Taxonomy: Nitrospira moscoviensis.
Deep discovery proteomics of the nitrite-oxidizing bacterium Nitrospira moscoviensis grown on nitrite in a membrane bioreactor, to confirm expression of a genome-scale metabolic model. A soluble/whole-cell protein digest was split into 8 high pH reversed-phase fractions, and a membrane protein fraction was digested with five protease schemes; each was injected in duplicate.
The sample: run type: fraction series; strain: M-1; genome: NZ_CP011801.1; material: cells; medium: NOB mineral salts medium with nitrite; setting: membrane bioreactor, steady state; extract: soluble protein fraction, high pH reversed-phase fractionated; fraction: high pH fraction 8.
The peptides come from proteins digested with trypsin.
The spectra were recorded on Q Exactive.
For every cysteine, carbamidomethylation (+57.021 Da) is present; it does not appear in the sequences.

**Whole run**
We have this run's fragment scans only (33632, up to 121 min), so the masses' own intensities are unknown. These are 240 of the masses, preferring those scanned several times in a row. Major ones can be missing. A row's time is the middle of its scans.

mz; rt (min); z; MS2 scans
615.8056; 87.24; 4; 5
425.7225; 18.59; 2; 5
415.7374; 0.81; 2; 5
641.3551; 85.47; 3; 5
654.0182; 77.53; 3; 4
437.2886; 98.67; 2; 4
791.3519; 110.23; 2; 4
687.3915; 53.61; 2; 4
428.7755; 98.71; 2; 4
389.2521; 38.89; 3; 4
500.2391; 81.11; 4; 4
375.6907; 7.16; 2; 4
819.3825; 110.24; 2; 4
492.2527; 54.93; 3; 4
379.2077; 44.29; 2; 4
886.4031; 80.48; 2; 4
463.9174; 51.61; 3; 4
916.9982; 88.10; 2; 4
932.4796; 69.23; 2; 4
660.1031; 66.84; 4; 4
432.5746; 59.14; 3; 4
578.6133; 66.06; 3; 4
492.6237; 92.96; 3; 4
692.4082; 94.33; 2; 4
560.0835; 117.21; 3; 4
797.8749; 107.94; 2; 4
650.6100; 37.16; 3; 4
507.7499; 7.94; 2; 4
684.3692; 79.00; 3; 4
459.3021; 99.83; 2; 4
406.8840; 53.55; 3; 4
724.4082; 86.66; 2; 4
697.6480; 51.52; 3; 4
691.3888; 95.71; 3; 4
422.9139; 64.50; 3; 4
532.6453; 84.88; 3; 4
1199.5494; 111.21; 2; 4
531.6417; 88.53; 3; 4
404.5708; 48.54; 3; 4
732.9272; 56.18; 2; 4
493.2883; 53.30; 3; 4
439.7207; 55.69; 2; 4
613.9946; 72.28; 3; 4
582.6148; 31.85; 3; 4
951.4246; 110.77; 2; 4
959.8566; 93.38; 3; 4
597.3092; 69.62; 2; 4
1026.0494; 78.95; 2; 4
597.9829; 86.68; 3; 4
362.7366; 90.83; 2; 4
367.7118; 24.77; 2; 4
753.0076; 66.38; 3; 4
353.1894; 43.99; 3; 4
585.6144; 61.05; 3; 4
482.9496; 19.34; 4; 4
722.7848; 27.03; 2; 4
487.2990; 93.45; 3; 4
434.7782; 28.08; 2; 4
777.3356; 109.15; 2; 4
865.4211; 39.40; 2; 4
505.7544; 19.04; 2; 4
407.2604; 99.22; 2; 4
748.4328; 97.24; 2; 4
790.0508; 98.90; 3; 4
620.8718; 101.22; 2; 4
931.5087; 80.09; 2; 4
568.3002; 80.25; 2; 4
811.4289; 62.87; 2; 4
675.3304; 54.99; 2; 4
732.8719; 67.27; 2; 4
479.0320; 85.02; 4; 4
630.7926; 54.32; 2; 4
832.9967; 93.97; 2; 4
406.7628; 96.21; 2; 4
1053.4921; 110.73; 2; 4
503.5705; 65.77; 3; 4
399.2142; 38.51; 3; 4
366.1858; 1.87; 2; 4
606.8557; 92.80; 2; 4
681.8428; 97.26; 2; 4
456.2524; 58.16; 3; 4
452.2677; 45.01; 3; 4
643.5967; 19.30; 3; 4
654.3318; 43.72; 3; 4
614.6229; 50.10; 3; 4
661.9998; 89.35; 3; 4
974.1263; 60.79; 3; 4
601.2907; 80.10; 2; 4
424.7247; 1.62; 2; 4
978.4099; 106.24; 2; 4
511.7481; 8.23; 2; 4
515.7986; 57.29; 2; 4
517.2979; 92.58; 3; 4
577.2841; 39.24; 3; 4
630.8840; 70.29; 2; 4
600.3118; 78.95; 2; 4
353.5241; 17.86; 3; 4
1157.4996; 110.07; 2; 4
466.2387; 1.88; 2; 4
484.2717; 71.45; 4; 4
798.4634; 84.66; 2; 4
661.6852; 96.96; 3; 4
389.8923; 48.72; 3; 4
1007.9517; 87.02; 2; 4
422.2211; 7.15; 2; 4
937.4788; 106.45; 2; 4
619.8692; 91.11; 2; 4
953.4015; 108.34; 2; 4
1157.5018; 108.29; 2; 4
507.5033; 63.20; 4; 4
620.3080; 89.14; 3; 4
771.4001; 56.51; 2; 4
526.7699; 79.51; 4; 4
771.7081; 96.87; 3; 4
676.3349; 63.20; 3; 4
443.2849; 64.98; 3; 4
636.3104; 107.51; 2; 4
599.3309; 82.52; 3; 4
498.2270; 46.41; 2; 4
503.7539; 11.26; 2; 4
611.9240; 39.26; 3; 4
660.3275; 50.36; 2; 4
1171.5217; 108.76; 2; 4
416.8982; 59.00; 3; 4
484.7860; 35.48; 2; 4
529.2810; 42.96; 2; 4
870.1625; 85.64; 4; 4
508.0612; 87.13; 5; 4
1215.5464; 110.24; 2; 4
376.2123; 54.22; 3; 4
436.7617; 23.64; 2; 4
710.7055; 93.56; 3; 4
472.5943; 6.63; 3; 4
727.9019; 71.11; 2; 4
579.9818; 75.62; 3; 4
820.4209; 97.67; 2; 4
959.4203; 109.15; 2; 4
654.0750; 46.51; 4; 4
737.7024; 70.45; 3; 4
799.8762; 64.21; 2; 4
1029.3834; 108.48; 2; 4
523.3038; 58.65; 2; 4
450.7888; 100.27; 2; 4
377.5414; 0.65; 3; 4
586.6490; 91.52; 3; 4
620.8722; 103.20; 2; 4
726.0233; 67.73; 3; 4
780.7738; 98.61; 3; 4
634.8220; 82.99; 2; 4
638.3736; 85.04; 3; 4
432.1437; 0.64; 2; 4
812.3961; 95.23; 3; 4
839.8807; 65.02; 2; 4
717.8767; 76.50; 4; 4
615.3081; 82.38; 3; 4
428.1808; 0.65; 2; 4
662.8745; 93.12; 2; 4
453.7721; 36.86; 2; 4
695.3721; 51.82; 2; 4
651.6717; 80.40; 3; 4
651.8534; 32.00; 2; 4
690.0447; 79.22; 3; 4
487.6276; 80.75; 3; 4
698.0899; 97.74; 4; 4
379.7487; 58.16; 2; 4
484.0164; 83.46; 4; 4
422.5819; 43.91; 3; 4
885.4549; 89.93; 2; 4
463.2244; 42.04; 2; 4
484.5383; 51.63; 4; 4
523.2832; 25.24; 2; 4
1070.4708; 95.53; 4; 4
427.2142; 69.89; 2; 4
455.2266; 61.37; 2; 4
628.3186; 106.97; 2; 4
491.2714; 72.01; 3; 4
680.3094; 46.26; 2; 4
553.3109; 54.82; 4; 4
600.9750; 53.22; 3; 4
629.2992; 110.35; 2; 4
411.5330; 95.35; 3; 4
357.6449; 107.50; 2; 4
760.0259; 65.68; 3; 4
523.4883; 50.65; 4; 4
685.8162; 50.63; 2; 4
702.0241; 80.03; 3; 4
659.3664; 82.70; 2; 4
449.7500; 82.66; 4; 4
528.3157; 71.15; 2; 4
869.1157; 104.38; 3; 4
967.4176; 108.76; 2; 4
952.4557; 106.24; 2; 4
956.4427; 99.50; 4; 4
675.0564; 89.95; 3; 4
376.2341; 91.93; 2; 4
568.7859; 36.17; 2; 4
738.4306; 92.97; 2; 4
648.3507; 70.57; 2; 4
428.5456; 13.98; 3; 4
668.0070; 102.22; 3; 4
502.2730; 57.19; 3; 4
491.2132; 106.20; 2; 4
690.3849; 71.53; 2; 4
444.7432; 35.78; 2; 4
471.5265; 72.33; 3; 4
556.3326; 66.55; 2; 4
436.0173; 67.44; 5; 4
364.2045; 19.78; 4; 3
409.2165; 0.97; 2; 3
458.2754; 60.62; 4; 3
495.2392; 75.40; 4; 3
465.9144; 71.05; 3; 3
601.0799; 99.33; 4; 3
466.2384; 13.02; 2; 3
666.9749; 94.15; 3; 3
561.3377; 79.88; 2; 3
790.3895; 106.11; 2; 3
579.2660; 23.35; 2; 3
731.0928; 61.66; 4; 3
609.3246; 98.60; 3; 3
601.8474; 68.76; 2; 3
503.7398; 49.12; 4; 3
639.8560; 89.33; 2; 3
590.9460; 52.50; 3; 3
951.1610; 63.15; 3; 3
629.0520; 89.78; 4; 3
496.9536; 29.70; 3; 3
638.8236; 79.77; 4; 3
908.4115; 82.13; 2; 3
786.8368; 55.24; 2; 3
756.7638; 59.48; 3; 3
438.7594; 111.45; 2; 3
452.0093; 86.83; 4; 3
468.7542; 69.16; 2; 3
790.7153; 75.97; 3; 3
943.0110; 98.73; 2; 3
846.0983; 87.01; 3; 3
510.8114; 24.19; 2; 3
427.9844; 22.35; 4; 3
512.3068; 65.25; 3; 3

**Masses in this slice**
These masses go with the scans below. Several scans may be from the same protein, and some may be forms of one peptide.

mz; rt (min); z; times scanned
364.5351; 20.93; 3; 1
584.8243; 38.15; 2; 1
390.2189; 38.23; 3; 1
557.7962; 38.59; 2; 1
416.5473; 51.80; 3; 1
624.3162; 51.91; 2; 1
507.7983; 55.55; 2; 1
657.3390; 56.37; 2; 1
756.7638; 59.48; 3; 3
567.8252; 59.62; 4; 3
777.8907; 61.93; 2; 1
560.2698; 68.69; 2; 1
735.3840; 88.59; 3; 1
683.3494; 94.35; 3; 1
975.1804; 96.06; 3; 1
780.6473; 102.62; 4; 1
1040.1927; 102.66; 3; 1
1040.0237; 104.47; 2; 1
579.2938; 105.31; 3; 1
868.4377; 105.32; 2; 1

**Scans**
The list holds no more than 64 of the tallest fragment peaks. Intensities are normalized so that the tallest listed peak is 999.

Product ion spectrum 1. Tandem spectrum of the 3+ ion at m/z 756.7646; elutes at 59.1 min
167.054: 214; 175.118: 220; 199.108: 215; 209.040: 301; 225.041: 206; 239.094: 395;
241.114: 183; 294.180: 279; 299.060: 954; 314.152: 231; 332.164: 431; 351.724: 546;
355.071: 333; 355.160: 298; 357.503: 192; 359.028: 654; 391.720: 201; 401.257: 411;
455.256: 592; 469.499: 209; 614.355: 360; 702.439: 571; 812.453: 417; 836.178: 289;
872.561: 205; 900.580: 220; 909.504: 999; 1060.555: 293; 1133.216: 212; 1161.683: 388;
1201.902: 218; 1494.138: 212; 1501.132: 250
Matches:
- VVLRPHVVFGGPTPPTPEQLK, probability 90%
Protein: OsmC family protein (NITMOv2_0455, A0A0K2G7D7)
Interpreted peaks: 351.724 = b6^2, 355.160 = internal PEQ, 401.257 = b7^2, 455.256 = y8^2, 614.355 = y5, 702.439 = b6, 812.453 = y7, 900.580 = b8, 909.504 = y8, 1161.683 = b11

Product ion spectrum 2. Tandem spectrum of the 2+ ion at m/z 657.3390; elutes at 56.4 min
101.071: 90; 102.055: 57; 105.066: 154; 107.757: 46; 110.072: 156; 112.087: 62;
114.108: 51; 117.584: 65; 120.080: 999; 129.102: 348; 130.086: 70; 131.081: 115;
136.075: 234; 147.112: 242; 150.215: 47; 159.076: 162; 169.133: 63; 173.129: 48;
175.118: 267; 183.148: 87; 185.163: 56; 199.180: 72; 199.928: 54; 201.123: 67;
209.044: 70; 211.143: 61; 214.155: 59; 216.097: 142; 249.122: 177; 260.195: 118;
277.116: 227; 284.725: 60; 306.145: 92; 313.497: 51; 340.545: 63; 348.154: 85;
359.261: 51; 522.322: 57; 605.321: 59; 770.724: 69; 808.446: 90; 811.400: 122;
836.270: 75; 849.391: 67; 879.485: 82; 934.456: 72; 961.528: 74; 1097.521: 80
Matches:
- SAFEAGASAYVLK, probability 99%
Protein: Response regulator, LuxR family (NITMOv2_4017, A0A0K2GHK1)
Interpreted peaks: 102.055 = immonium E, 120.080 = immonium F, 129.102 = y1-18, 130.086 = y1-17, 131.081 = a2, 136.075 = immonium Y, 147.112 = y1, 159.076 = b2, 216.097 = internal GAS, 249.122 = internal FE-28, 260.195 = y2, 277.116 = internal FE, 306.145 = b3, 348.154 = internal AFE, 359.261 = y3, 522.322 = y4, 605.321 = y12-17^2, 808.446 = y8, 879.485 = y9

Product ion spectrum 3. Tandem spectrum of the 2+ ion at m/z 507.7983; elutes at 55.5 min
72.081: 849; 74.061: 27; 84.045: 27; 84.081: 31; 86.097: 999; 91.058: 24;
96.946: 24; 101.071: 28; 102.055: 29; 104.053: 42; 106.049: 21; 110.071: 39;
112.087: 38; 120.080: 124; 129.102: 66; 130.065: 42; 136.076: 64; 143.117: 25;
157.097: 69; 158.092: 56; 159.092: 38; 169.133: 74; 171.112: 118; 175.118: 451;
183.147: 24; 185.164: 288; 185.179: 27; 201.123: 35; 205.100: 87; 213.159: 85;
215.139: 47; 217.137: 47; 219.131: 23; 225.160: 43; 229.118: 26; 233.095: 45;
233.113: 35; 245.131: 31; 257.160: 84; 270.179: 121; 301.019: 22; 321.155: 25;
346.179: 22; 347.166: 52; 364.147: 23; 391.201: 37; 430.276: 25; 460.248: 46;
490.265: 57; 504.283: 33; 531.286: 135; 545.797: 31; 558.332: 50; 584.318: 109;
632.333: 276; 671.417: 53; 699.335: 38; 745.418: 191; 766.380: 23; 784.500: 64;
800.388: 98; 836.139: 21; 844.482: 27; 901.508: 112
Matches:
- IGVLTALGDR, probability 99%
Protein: ATP synthase subunit delta (atpH, A0A0K2G789)
Interpreted peaks: 72.081 = immonium V, 74.061 = immonium T, 86.097 = immonium L/I, 112.087 = immonium R-17, 129.102 = internal GV-28, 143.117 = a2, 157.097 = internal GV, 158.092 = y1-17, 171.112 = b2, 175.118 = y1, 185.164 = internal VL-28, 213.159 = internal VL, 215.139 = internal LT, 270.179 = b3, 347.166 = y3, 460.248 = y4, 531.286 = y5, 632.333 = y6, 745.418 = y7, 844.482 = y8, 901.508 = y9
Further peaks fit a co-eluting peptide: TMLLQAIAR/2 at m/z 508.80, with 233.095 = b2, 346.179 = b3, 430.276 = y4, 558.332 = y5, 671.417 = y6, 784.500 = y7

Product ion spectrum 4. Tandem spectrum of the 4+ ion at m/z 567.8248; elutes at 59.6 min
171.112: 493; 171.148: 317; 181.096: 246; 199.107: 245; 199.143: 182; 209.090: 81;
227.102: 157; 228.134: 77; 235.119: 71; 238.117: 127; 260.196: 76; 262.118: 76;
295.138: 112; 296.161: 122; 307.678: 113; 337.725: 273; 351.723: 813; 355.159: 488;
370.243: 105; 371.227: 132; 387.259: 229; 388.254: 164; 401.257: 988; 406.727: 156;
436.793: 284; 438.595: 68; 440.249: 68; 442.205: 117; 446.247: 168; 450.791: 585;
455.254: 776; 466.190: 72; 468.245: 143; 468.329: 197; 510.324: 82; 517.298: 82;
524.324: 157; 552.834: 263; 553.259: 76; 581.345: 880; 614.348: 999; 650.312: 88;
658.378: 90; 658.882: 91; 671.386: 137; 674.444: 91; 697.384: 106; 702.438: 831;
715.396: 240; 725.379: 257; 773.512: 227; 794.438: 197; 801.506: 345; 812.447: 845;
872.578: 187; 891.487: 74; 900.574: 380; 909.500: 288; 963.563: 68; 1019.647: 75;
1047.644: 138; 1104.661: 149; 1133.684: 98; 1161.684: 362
The same neutral mass as scan 1, at another charge. Shared peaks include scan 1's b6^2, b7^2, b8, b11, y5, y7, y8 and y8^2.
Matches:
- VVLRPHVVFGGPTPPTPEQLK, probability 99%
Protein: OsmC family protein (NITMOv2_0455, A0A0K2G7D7)
Interpreted peaks: 171.112 = internal PT-28, 171.148 = a2, 181.096 = internal PT-18, 199.107 = internal PT, 199.143 = b2, 209.090 = internal PE-18, 227.102 = internal PE, 235.119 = internal PH, 260.196 = y2, 262.118 = internal FGG, 296.161 = internal PTP, 307.678 = y5^2, 351.723 = b6^2, 355.159 = internal PEQ, 370.243 = y3-18, 371.227 = y3-17, 388.254 = y3, 401.257 = b7^2, 406.727 = y7^2, 446.247 = y8-18^2, 450.791 = b8^2, 455.254 = y8^2, 468.245 = internal PEQL, 468.329 = b4, 517.298 = y4, 524.324 = b9^2, 552.834 = b10^2, 553.259 = internal PTPEQ, 581.345 = b11^2, 614.348 = y5, 650.312 = internal PPTPEQ, 671.386 = b13-18^2, 674.444 = a6, 697.384 = y6-18, 702.438 = b6, 715.396 = y6, 773.512 = a7, 794.438 = y7-18, 801.506 = b7, 812.447 = y7, 872.578 = a8, 891.487 = y8-18, 900.574 = b8, 909.500 = y8, 1019.647 = a9, 1047.644 = b9, 1104.661 = b10, 1133.684 = a11, 1161.684 = b11

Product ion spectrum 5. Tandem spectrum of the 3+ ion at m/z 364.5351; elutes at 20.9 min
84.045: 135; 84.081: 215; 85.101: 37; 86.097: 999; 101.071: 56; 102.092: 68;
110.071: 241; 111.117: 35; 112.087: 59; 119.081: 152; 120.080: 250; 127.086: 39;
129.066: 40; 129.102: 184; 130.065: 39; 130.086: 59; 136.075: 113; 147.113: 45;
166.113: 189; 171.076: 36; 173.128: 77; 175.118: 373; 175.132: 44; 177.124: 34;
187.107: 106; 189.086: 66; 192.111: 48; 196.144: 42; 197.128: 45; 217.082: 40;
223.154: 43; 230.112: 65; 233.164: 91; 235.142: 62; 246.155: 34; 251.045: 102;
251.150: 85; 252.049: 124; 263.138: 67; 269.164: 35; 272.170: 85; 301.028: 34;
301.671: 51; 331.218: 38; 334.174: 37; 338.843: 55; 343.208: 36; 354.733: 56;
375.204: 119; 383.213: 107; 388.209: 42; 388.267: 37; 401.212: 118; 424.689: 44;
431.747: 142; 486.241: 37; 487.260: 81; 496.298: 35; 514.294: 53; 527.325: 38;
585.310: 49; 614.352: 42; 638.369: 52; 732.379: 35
Matches:
- TQIFVGDRR, probability 99%
Protein: DUF420 domain-containing protein (NITMOv2_3653, A0A0K2GGG1)
Interpreted peaks: 84.045 = immonium Q-17, 86.097 = immonium L/I, 101.071 = immonium Q, 112.087 = immonium R-17, 120.080 = immonium F, 166.113 = y2^2, 175.118 = y1, 230.112 = b2, 301.671 = y5^2, 331.218 = y2, 375.204 = y6^2, 431.747 = y7^2, 486.241 = y4-17, 487.260 = y8-17^2, 585.310 = y5-17, 732.379 = y6-17

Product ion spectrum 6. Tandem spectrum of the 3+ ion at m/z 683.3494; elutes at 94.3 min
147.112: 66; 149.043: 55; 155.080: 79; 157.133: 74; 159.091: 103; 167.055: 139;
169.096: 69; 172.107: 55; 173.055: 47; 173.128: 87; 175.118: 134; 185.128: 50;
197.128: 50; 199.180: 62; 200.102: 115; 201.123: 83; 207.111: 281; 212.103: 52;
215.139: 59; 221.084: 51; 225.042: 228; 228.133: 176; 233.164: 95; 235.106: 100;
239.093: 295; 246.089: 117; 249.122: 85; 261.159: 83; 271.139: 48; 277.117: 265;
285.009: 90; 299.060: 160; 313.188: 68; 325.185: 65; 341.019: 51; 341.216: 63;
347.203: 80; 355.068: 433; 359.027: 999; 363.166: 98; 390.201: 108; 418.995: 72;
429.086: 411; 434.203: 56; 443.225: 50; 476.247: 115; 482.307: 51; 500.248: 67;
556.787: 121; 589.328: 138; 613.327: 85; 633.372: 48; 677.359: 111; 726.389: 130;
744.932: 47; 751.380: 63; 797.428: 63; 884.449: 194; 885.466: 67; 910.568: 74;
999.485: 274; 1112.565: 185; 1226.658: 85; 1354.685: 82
Matches:
- YAQALFELLDSAHIEATR, probability 99%
Protein: ATP synthase subunit delta (atpH, A0A0K2G789)
Interpreted peaks: 175.118 = y1, 207.111 = a2, 235.106 = b2, 271.139 = internal AQA, 313.188 = internal QAL, 347.203 = y3, 363.166 = b3, 390.201 = internal LFE, 434.203 = b4, 476.247 = y4, 500.248 = y9^2, 556.787 = y10^2, 589.328 = y5, 613.327 = y11^2, 677.359 = prec-18^3, 726.389 = y6, 751.380 = y13^2, 797.428 = y7, 884.449 = y8, 999.485 = y9, 1112.565 = y10, 1354.685 = y12

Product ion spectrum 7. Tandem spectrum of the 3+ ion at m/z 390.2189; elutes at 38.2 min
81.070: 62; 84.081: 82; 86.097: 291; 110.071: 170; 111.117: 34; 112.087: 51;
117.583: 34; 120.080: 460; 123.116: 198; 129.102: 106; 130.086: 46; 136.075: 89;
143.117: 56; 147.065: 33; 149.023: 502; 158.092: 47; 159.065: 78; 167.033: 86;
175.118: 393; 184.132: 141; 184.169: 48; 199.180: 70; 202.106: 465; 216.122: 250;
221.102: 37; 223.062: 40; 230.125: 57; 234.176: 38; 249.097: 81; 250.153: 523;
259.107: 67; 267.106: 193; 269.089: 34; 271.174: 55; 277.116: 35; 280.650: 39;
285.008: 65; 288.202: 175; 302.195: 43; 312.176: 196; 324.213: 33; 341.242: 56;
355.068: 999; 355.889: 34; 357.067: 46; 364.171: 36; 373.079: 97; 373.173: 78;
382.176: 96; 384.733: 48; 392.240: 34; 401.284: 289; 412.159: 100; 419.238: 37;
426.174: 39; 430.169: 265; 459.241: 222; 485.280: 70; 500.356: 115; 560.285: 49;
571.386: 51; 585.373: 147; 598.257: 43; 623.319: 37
Matches:
- EHYPAAVLIR, probability 99%
Protein: Putative 3-methyladenine DNA glycosylase (NITMOv2_0567, A0A0K2G7S1)
Interpreted peaks: 86.097 = immonium L/I, 110.071 = immonium H, 112.087 = immonium R-17, 136.075 = immonium Y, 158.092 = y1-17, 175.118 = y1, 249.097 = b2-18, 267.106 = b2, 271.174 = y2-17, 288.202 = y2, 401.284 = y3, 412.159 = b3-18, 430.169 = b3, 500.356 = y4, 571.386 = y5, 598.257 = b5

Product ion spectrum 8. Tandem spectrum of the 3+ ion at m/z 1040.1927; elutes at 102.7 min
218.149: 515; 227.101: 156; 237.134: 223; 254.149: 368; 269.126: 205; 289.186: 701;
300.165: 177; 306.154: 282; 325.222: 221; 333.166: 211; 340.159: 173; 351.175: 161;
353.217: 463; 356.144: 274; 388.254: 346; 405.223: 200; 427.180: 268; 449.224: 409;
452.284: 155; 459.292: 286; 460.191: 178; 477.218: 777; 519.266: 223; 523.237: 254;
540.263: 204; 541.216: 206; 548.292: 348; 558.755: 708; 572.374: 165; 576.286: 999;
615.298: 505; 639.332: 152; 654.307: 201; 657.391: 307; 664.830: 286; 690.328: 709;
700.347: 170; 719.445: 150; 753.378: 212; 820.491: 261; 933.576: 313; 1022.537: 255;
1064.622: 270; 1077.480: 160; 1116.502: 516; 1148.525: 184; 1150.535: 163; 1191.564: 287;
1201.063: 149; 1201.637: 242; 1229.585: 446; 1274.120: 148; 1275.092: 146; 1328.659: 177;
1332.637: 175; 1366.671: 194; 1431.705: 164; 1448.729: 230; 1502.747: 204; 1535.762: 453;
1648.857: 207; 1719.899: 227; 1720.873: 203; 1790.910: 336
Matches:
- GNPAHVNPEEALVAALSSCHMLTFLAVAAK, probability 99%
Protein: OsmC family protein (NITMOv2_0455, A0A0K2G7D7)
Interpreted peaks: 218.149 = y2, 227.101 = internal PE, 237.134 = internal HV, 269.126 = b3, 289.186 = y3, 306.154 = internal PAH, 340.159 = b4, 351.175 = internal HVN, 356.144 = internal PEE, 388.254 = y4, 405.223 = internal PAHV, 427.180 = internal PEEA, 449.224 = a5, 459.292 = y5, 460.191 = b5-17, 477.218 = b5, 519.266 = internal PAHVN, 523.237 = b10^2, 540.263 = internal PEEAL, 548.292 = a6, 558.755 = b11^2, 572.374 = y6, 576.286 = b6, 615.298 = b12^2, 639.332 = internal PEEALV, 664.830 = b13^2, 690.328 = b7, 700.347 = b14^2, 719.445 = y7, 820.491 = y8, 933.576 = y9, 1064.622 = y10, 1116.502 = b11, 1191.564 = b23-18^2, 1229.585 = b12, 1274.120 = b24^2, 1328.659 = b13, 1431.705 = y13-17, 1448.729 = y13, 1535.762 = y14, 1648.857 = y15, 1719.899 = y16, 1790.910 = y17

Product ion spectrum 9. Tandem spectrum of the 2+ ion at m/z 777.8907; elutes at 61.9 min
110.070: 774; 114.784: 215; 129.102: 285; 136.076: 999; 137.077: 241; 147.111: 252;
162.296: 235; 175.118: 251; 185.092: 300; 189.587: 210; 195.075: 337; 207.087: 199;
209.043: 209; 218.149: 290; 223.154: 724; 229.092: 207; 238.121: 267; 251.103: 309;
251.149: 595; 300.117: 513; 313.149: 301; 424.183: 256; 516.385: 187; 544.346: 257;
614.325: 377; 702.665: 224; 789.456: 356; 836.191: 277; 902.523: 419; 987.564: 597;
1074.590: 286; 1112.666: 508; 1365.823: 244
Matches:
- ETSYSPAFQGLVGAK, probability 90%
Protein: Outer membrane protein beta-barrel domain-containing protein (NITMOv2_0209, A0A0K2G6S3)
Interpreted peaks: 129.102 = y1-18, 136.076 = immonium Y, 137.077 = immonium Y iso1, 147.111 = y1, 218.149 = y2, 300.117 = b3-18, 544.346 = y6, 614.325 = internal PAFQGL, 987.564 = y10, 1074.590 = y11

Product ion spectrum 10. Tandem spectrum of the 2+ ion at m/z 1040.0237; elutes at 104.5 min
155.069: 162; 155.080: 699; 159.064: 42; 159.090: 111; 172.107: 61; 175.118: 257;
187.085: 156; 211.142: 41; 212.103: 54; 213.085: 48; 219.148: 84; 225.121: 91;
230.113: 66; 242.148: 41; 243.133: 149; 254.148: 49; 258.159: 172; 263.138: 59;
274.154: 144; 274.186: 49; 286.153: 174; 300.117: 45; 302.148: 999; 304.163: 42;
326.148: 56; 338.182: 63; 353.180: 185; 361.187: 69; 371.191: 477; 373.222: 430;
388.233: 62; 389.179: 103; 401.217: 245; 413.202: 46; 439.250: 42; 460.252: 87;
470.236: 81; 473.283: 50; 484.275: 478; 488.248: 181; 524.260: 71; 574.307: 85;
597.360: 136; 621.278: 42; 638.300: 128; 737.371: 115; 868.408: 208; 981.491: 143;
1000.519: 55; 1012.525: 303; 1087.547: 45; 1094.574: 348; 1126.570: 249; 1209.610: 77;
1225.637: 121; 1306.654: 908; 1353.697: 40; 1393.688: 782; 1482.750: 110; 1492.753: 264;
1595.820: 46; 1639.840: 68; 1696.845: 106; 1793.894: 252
Matches:
- VWPGFVSPDLLMVNWYR, probability 99%
Protein: Putative isocitrate dehydrogenase (NADP) (NITMOv2_2966, A0A0K2GEJ0)
Interpreted peaks: 159.090 = immonium W, 175.118 = y1, 258.159 = a2, 286.153 = b2, 300.117 = internal SPD, 302.148 = internal PGF, 304.163 = internal GFV, 338.182 = y2, 401.217 = internal PGFV, 413.202 = internal SPDL, 439.250 = internal PDLL, 488.248 = internal PGFVS, 524.260 = y3, 621.278 = y4-17, 638.300 = y4, 737.371 = y5, 868.408 = y6, 981.491 = y7, 1094.574 = y8, 1209.610 = y9, 1306.654 = y10, 1393.688 = y11, 1492.753 = y12, 1696.845 = y14, 1793.894 = y15

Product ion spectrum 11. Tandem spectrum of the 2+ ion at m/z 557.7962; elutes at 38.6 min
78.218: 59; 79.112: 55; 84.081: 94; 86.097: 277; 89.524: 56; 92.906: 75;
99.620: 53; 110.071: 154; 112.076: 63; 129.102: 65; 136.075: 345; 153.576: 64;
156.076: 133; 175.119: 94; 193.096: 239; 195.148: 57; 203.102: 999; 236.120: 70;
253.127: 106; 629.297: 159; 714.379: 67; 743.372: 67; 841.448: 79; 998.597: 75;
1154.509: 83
Matches:
- YAVTHGIVAPS, probability 90%
Protein: Response regulator, LuxR family (NITMOv2_4017, A0A0K2GHK1)
Interpreted peaks: 86.097 = immonium L/I, 110.071 = immonium H, 136.075 = immonium Y, 203.102 = y2, 629.297 = b6, 841.448 = b8

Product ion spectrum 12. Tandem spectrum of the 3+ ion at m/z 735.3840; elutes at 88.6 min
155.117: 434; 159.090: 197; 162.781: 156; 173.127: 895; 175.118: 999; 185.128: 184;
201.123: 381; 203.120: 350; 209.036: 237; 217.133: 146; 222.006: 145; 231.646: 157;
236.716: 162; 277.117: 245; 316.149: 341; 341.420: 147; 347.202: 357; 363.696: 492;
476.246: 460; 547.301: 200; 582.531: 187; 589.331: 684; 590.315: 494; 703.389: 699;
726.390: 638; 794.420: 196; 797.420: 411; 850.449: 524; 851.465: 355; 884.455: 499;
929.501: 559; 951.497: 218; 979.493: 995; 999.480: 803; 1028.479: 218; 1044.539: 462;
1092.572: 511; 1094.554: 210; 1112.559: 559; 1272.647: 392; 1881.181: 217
Against scan 6, the neutral mass is about 156.10 Da heavier. Shared peaks include that scan's y3, y4, y5, y6, y7, y8, y9 and y10. Shifted by that mass: scan 6's b4 to 590.315 (b5 here).
Matches:
- RYAQALFELLDSAHIEATR, probability 99%
Protein: ATP synthase subunit delta (atpH, A0A0K2G789)
Interpreted peaks: 175.118 = y1, 185.128 = internal AL, 277.117 = internal FE, 316.149 = internal LDS, 347.202 = y3, 363.696 = y6^2, 476.246 = y4, 589.331 = y5, 590.315 = b5, 703.389 = b6, 726.390 = y6, 797.420 = y7, 850.449 = b7, 884.455 = y8, 951.497 = a8, 979.493 = b8, 999.480 = y9, 1092.572 = b9, 1094.554 = y10-18, 1112.559 = y10

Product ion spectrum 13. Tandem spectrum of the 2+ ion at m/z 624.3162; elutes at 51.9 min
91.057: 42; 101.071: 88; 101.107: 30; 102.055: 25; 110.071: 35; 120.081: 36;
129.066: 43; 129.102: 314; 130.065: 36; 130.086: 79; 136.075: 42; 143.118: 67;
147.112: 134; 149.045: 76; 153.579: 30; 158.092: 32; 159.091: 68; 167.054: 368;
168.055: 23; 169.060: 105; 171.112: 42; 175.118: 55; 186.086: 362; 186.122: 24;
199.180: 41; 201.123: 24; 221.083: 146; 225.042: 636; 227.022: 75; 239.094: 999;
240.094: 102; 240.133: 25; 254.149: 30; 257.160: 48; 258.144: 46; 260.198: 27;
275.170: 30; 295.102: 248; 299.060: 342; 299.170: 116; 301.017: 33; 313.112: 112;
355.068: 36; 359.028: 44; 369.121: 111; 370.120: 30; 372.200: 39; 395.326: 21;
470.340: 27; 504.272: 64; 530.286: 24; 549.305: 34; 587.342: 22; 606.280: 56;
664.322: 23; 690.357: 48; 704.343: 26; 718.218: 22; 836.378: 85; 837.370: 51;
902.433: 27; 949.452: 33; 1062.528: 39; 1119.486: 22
Matches:
- KGWWWSAAQK, probability 90%
- GQLIGDDTGMLK, probability 5%
More than one peptide fits the precursor and some of the fragments.
Protein: Putative isocitrate dehydrogenase (NADP) (NITMOv2_2966, A0A0K2GEJ0)
Interpreted peaks, taking the likeliest candidate: 101.071 = immonium Q, 101.107 = a1, 129.102 = y1-18, 130.086 = y1-17, 147.112 = y1, 159.091 = immonium W, 186.122 = b2, 257.160 = y2-18, 258.144 = y2-17, 275.170 = y2, 372.200 = b3, 504.272 = y5, 690.357 = y6, 902.433 = b7, 1062.528 = y8

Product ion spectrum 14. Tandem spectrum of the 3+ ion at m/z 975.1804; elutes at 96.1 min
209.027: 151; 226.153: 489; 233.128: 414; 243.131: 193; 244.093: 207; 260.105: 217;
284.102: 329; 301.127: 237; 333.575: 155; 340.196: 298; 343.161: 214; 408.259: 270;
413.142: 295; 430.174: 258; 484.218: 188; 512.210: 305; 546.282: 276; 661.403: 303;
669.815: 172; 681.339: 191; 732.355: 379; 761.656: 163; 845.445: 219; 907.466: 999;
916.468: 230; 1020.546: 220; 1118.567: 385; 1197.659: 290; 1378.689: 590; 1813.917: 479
Matches:
- WNEVLELPKPPAGLPYTTAIWHYAR picked at isotope +1, probability 90%
Protein: Tetratricopeptide repeat protein (NITMOv2_0020, A0A0K2G6J2)
Interpreted peaks: 226.153 = internal PK, 243.131 = internal LE, 244.093 = internal NE, 284.102 = b2-17, 301.127 = b2, 343.161 = internal NEV, 413.142 = b3-17, 430.174 = b3, 512.210 = b4-17, 546.282 = y4, 681.339 = y11-17^2, 732.355 = y5, 845.445 = y6, 907.466 = y16^2, 916.468 = y7, 1118.567 = y9, 1197.659 = y21^2, 1378.689 = y11, 1813.917 = y16

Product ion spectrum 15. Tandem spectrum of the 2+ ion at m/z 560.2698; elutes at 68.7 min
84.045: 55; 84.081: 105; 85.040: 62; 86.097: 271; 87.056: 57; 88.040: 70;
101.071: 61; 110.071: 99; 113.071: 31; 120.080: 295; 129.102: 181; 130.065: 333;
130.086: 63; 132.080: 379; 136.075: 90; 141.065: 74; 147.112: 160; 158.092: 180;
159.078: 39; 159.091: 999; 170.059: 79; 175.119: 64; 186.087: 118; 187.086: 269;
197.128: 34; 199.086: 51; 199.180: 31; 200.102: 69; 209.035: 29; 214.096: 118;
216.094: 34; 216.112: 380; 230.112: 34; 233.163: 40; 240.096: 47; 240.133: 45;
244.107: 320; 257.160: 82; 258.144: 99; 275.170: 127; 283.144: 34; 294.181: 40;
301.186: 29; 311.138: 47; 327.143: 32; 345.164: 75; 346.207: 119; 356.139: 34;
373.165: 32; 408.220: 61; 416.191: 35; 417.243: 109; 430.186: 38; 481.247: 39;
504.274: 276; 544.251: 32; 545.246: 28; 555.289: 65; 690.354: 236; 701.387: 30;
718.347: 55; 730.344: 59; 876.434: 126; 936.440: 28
Against scan 13, this peptide measures about 128.09 Da lighter. The peaks in common include scan 13's y1, y2, y5 and y6. Shifted by that mass: scan 13's b3 to 244.107 (b2 here).
Matches:
- GWWWSAAQK, probability 99%
Protein: Putative isocitrate dehydrogenase (NADP) (NITMOv2_2966, A0A0K2GEJ0)
Interpreted peaks: 84.045 = immonium Q-17, 84.081 = immonium K-17, 101.071 = immonium Q, 129.102 = y1-18, 130.086 = y1-17, 141.065 = internal SA-18, 147.112 = y1, 159.078 = internal SA, 159.091 = immonium W, 200.102 = internal AQ, 216.112 = a2, 230.112 = internal SAA, 244.107 = b2, 257.160 = y2-18, 258.144 = y2-17, 275.170 = y2, 346.207 = y3, 373.165 = internal WW, 416.191 = internal WSAA, 417.243 = y4, 430.186 = b3, 504.274 = y5, 690.354 = y6, 876.434 = y7

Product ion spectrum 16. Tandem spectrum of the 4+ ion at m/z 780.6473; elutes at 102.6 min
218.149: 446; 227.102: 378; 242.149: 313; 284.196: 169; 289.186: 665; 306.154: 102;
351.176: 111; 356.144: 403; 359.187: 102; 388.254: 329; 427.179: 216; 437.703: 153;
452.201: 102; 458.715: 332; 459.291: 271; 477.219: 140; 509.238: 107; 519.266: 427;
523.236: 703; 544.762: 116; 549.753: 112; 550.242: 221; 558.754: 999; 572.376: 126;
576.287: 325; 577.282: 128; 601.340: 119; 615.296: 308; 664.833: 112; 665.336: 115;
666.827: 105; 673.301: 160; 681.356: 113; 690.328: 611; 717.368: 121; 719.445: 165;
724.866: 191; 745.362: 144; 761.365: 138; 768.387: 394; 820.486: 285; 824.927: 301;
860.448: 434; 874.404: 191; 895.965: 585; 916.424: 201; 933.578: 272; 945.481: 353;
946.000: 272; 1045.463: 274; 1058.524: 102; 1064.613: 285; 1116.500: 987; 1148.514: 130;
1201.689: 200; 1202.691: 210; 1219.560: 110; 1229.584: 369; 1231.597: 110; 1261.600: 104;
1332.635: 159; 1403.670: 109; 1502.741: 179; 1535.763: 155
Matches:
- GNPAHVNPEEALVAALSSCHMLTFLAVAAK picked at isotope +1, probability 99%
Protein: OsmC family protein (NITMOv2_0455, A0A0K2G7D7)
Interpreted peaks: 218.149 = y2, 227.102 = internal PE, 242.149 = internal VAA, 284.196 = internal ALV, 289.186 = y3, 306.154 = internal PAH, 351.176 = internal HVN, 356.144 = internal PEE, 388.254 = y4, 427.179 = internal PEEA, 458.715 = b9^2, 459.291 = y5, 477.219 = b5, 519.266 = internal PAHVN, 523.236 = b10^2, 549.753 = b11-18^2, 550.242 = b11-17^2, 558.754 = b11^2, 572.376 = y6, 576.287 = b6, 601.340 = y11^2, 615.296 = b12^2, 664.833 = b13^2, 665.336 = b13^2 iso1, 673.301 = b7-17, 681.356 = y12^2, 690.328 = b7, 719.445 = y7, 724.866 = y13^2, 768.387 = y14^2, 820.486 = y8, 824.927 = y15^2, 860.448 = y16^2, 895.965 = y17^2, 916.424 = b9, 933.578 = y9, 1045.463 = b10, 1064.613 = y10, 1116.500 = b11, 1229.584 = b12, 1535.763 = y14

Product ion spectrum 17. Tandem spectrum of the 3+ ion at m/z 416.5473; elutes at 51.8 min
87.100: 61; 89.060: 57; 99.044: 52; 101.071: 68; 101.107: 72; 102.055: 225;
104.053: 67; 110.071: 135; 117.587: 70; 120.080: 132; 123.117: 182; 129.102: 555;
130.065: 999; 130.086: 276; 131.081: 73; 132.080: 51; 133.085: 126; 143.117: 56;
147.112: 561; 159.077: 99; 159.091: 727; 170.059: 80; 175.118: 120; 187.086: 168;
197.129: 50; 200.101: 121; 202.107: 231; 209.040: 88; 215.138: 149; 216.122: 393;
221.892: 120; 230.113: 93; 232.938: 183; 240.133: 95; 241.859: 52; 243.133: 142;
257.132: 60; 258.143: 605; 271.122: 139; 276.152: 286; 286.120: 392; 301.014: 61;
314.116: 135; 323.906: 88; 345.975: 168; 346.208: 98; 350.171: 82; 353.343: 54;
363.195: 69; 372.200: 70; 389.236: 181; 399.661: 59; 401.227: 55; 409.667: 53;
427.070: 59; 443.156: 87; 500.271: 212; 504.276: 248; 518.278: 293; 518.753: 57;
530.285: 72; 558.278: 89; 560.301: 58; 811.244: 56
Same neutral mass as scan 13, in a different charge state and at about the same time. Recurring here: scan 13's b3, y1 and y5.
Matches:
- KGWWWSAAQK, probability 98%
Protein: Putative isocitrate dehydrogenase (NADP) (NITMOv2_2966, A0A0K2GEJ0)
Interpreted peaks: 101.071 = immonium Q, 101.107 = a1, 129.102 = y1-18, 130.086 = y1-17, 147.112 = y1, 159.091 = immonium W, 230.113 = internal SAA, 258.143 = y2-17, 346.208 = y3, 372.200 = b3, 504.276 = y5, 530.285 = a4, 558.278 = b4

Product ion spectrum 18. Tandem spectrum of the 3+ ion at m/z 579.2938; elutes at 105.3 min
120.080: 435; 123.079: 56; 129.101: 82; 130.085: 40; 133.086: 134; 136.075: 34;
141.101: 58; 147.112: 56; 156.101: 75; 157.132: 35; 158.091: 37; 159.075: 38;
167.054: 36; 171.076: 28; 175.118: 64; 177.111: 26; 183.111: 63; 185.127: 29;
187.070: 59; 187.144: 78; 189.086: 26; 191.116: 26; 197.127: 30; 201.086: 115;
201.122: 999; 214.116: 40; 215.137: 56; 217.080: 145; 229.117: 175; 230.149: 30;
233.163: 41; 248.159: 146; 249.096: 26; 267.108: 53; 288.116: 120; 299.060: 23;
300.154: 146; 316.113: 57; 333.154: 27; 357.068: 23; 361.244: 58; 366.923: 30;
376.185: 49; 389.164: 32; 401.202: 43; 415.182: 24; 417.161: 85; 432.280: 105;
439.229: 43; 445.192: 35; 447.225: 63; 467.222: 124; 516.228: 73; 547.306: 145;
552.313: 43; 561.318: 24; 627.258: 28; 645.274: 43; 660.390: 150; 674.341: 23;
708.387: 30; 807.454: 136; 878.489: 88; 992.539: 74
Matches:
- DITDAEVNAFLDALTK, probability 99%
Protein: Putative isocitrate dehydrogenase (NADP) (NITMOv2_2966, A0A0K2GEJ0)
Interpreted peaks: 120.080 = immonium F, 129.101 = y1-18, 130.085 = y1-17, 147.112 = y1, 157.132 = internal AL-28, 159.075 = internal DA-28, 185.127 = internal AL, 187.070 = internal DA, 187.144 = internal IT-28, 189.086 = internal TD-28, 197.127 = internal IT-18, 201.086 = internal AE, 201.122 = a2, 214.116 = internal VN, 215.137 = internal IT, 217.080 = internal TD, 229.117 = b2, 230.149 = y2-18, 248.159 = y2, 288.116 = internal TDA, 300.154 = internal AEV, 316.113 = internal DAE, 333.154 = internal NAF, 361.244 = y3, 376.185 = internal FLD, 401.202 = internal ITDA, 415.182 = internal DAEV, 417.161 = internal TDAE, 432.280 = y4, 445.192 = b4, 447.225 = internal AFLD, 516.228 = b5, 547.306 = y5, 627.258 = b6-18, 645.274 = b6, 660.390 = y6, 807.454 = y7, 878.489 = y8, 992.539 = y9

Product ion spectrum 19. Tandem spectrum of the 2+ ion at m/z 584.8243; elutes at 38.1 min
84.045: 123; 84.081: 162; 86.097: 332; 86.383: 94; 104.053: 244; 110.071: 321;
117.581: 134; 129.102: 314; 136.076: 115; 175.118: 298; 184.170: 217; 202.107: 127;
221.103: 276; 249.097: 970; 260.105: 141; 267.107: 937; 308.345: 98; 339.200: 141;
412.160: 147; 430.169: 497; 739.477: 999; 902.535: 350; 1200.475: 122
Same neutral mass as scan 7, in a different charge state and at about the same time. The peaks in common include that scan's b2, b3 and y1.
Matches:
- EHYPAAVLIR, probability 90%
Protein: Putative 3-methyladenine DNA glycosylase (NITMOv2_0567, A0A0K2G7S1)
Interpreted peaks: 84.045 = immonium E-18, 86.097 = immonium L/I, 110.071 = immonium H, 136.076 = immonium Y, 175.118 = y1, 249.097 = b2-18, 267.107 = b2, 339.200 = internal PAAV, 412.160 = b3-18, 430.169 = b3, 739.477 = y7, 902.535 = y8

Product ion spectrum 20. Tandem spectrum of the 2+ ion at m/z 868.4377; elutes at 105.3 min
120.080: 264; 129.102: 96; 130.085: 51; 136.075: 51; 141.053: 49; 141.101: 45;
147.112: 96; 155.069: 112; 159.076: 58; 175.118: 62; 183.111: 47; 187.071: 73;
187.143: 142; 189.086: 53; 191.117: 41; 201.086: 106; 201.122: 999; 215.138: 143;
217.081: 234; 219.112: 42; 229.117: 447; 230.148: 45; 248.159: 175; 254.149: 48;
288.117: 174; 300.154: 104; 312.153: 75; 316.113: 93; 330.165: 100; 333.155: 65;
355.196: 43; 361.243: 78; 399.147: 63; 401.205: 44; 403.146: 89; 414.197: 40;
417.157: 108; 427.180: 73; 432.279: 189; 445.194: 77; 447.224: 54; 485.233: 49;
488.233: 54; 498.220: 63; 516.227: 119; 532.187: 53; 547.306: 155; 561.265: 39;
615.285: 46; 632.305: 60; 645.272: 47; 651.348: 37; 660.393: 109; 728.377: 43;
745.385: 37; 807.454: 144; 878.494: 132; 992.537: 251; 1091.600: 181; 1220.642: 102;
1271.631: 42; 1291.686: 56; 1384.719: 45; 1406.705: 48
The same neutral mass as scan 18, in a different charge state and at about the same time. Shared peaks include that scan's y2, y3, y4, y5, y6, y7, y8 and y9.
Matches:
- DITDAEVNAFLDALTK, probability 99%
Protein: Putative isocitrate dehydrogenase (NADP) (NITMOv2_2966, A0A0K2GEJ0)
Interpreted peaks: 120.080 = immonium F, 129.102 = y1-18, 130.085 = y1-17, 147.112 = y1, 159.076 = internal DA-28, 187.071 = internal DA, 187.143 = internal IT-28, 189.086 = internal TD-28, 191.117 = internal AF-28, 201.086 = internal AE, 201.122 = a2, 215.138 = internal IT, 217.081 = internal TD, 219.112 = internal AF, 229.117 = b2, 230.148 = y2-18, 248.159 = y2, 288.117 = internal TDA, 300.154 = internal AEV, 312.153 = b3-18, 316.113 = internal DAE, 330.165 = b3, 333.155 = internal NAF, 361.243 = y3, 414.197 = internal AEVN, 417.157 = internal TDAE, 427.180 = b4-18, 432.279 = y4, 445.194 = b4, 447.224 = internal AFLD, 488.233 = a5, 498.220 = b5-18, 516.227 = b5, 547.306 = y5, 645.272 = b6, 660.393 = y6, 807.454 = y7, 878.494 = y8, 992.537 = y9, 1091.600 = y10, 1220.642 = y11, 1291.686 = y12, 1406.705 = y13

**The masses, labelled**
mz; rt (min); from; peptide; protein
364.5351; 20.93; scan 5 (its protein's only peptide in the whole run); TQIFVGDRR; DUF420 domain-containing protein (A0A0K2GGG1) (rests on one peptide)
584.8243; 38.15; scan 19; EHYPAAVLIR; Putative 3-methyladenine DNA glycosylase (A0A0K2G7S1)
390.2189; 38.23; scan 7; EHYPAAVLIR; Putative 3-methyladenine DNA glycosylase (A0A0K2G7S1)
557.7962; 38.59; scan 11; YAVTHGIVAPS; Response regulator, LuxR family (A0A0K2GHK1)
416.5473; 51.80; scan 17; KGWWWSAAQK; Putative isocitrate dehydrogenase (NADP) (A0A0K2GEJ0)
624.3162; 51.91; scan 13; KGWWWSAAQK; Putative isocitrate dehydrogenase (NADP) (A0A0K2GEJ0)
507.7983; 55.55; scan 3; IGVLTALGDR; atpH
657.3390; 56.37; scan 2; SAFEAGASAYVLK; Response regulator, LuxR family (A0A0K2GHK1)
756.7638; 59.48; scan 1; VVLRPHVVFGGPTPPTPEQLK; OsmC family protein (A0A0K2G7D7)
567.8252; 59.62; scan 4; VVLRPHVVFGGPTPPTPEQLK; OsmC family protein (A0A0K2G7D7)
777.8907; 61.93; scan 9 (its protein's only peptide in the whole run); ETSYSPAFQGLVGAK; Outer membrane protein beta-barrel domain-containing protein (A0A0K2G6S3) (rests on one peptide)
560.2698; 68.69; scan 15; GWWWSAAQK; Putative isocitrate dehydrogenase (NADP) (A0A0K2GEJ0)
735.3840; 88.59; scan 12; RYAQALFELLDSAHIEATR; atpH
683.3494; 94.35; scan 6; YAQALFELLDSAHIEATR; atpH
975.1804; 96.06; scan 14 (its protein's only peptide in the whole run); WNEVLELPKPPAGLPYTTAIWHYAR picked at isotope +1; Tetratricopeptide repeat protein (A0A0K2G6J2) (rests on one peptide)
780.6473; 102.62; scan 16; GNPAHVNPEEALVAALSSCHMLTFLAVAAK picked at isotope +1; OsmC family protein (A0A0K2G7D7)
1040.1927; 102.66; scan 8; GNPAHVNPEEALVAALSSCHMLTFLAVAAK; OsmC family protein (A0A0K2G7D7)
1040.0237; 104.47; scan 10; VWPGFVSPDLLMVNWYR; Putative isocitrate dehydrogenase (NADP) (A0A0K2GEJ0)
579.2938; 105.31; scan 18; DITDAEVNAFLDALTK; Putative isocitrate dehydrogenase (NADP) (A0A0K2GEJ0)
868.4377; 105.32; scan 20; DITDAEVNAFLDALTK; Putative isocitrate dehydrogenase (NADP) (A0A0K2GEJ0)

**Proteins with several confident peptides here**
- Scans 1, 4, 8 and 16: 2 peptides of OsmC family protein (NITMOv2_0455, A0A0K2G7D7). These scans cover residues 46-75 and 104-124 of its 148 residues.
- Scans 2 and 11: 2 peptides of Response regulator, LuxR family (NITMOv2_4017, A0A0K2GHK1). These scans cover residues 92-104 and 204-214 of its 214 residues.
- Scans 3, 6 and 12: 3 peptides of ATP synthase subunit delta (atpH, A0A0K2G789). These scans cover residues 28-46 and 77-86 of its 198 residues.
- Scans 10, 13, 15, 17, 18 and 20: 4 peptides of Putative isocitrate dehydrogenase (NADP) (NITMOv2_2966, A0A0K2GEJ0). These scans cover residues 53-69 and 77-102 of its 116 residues.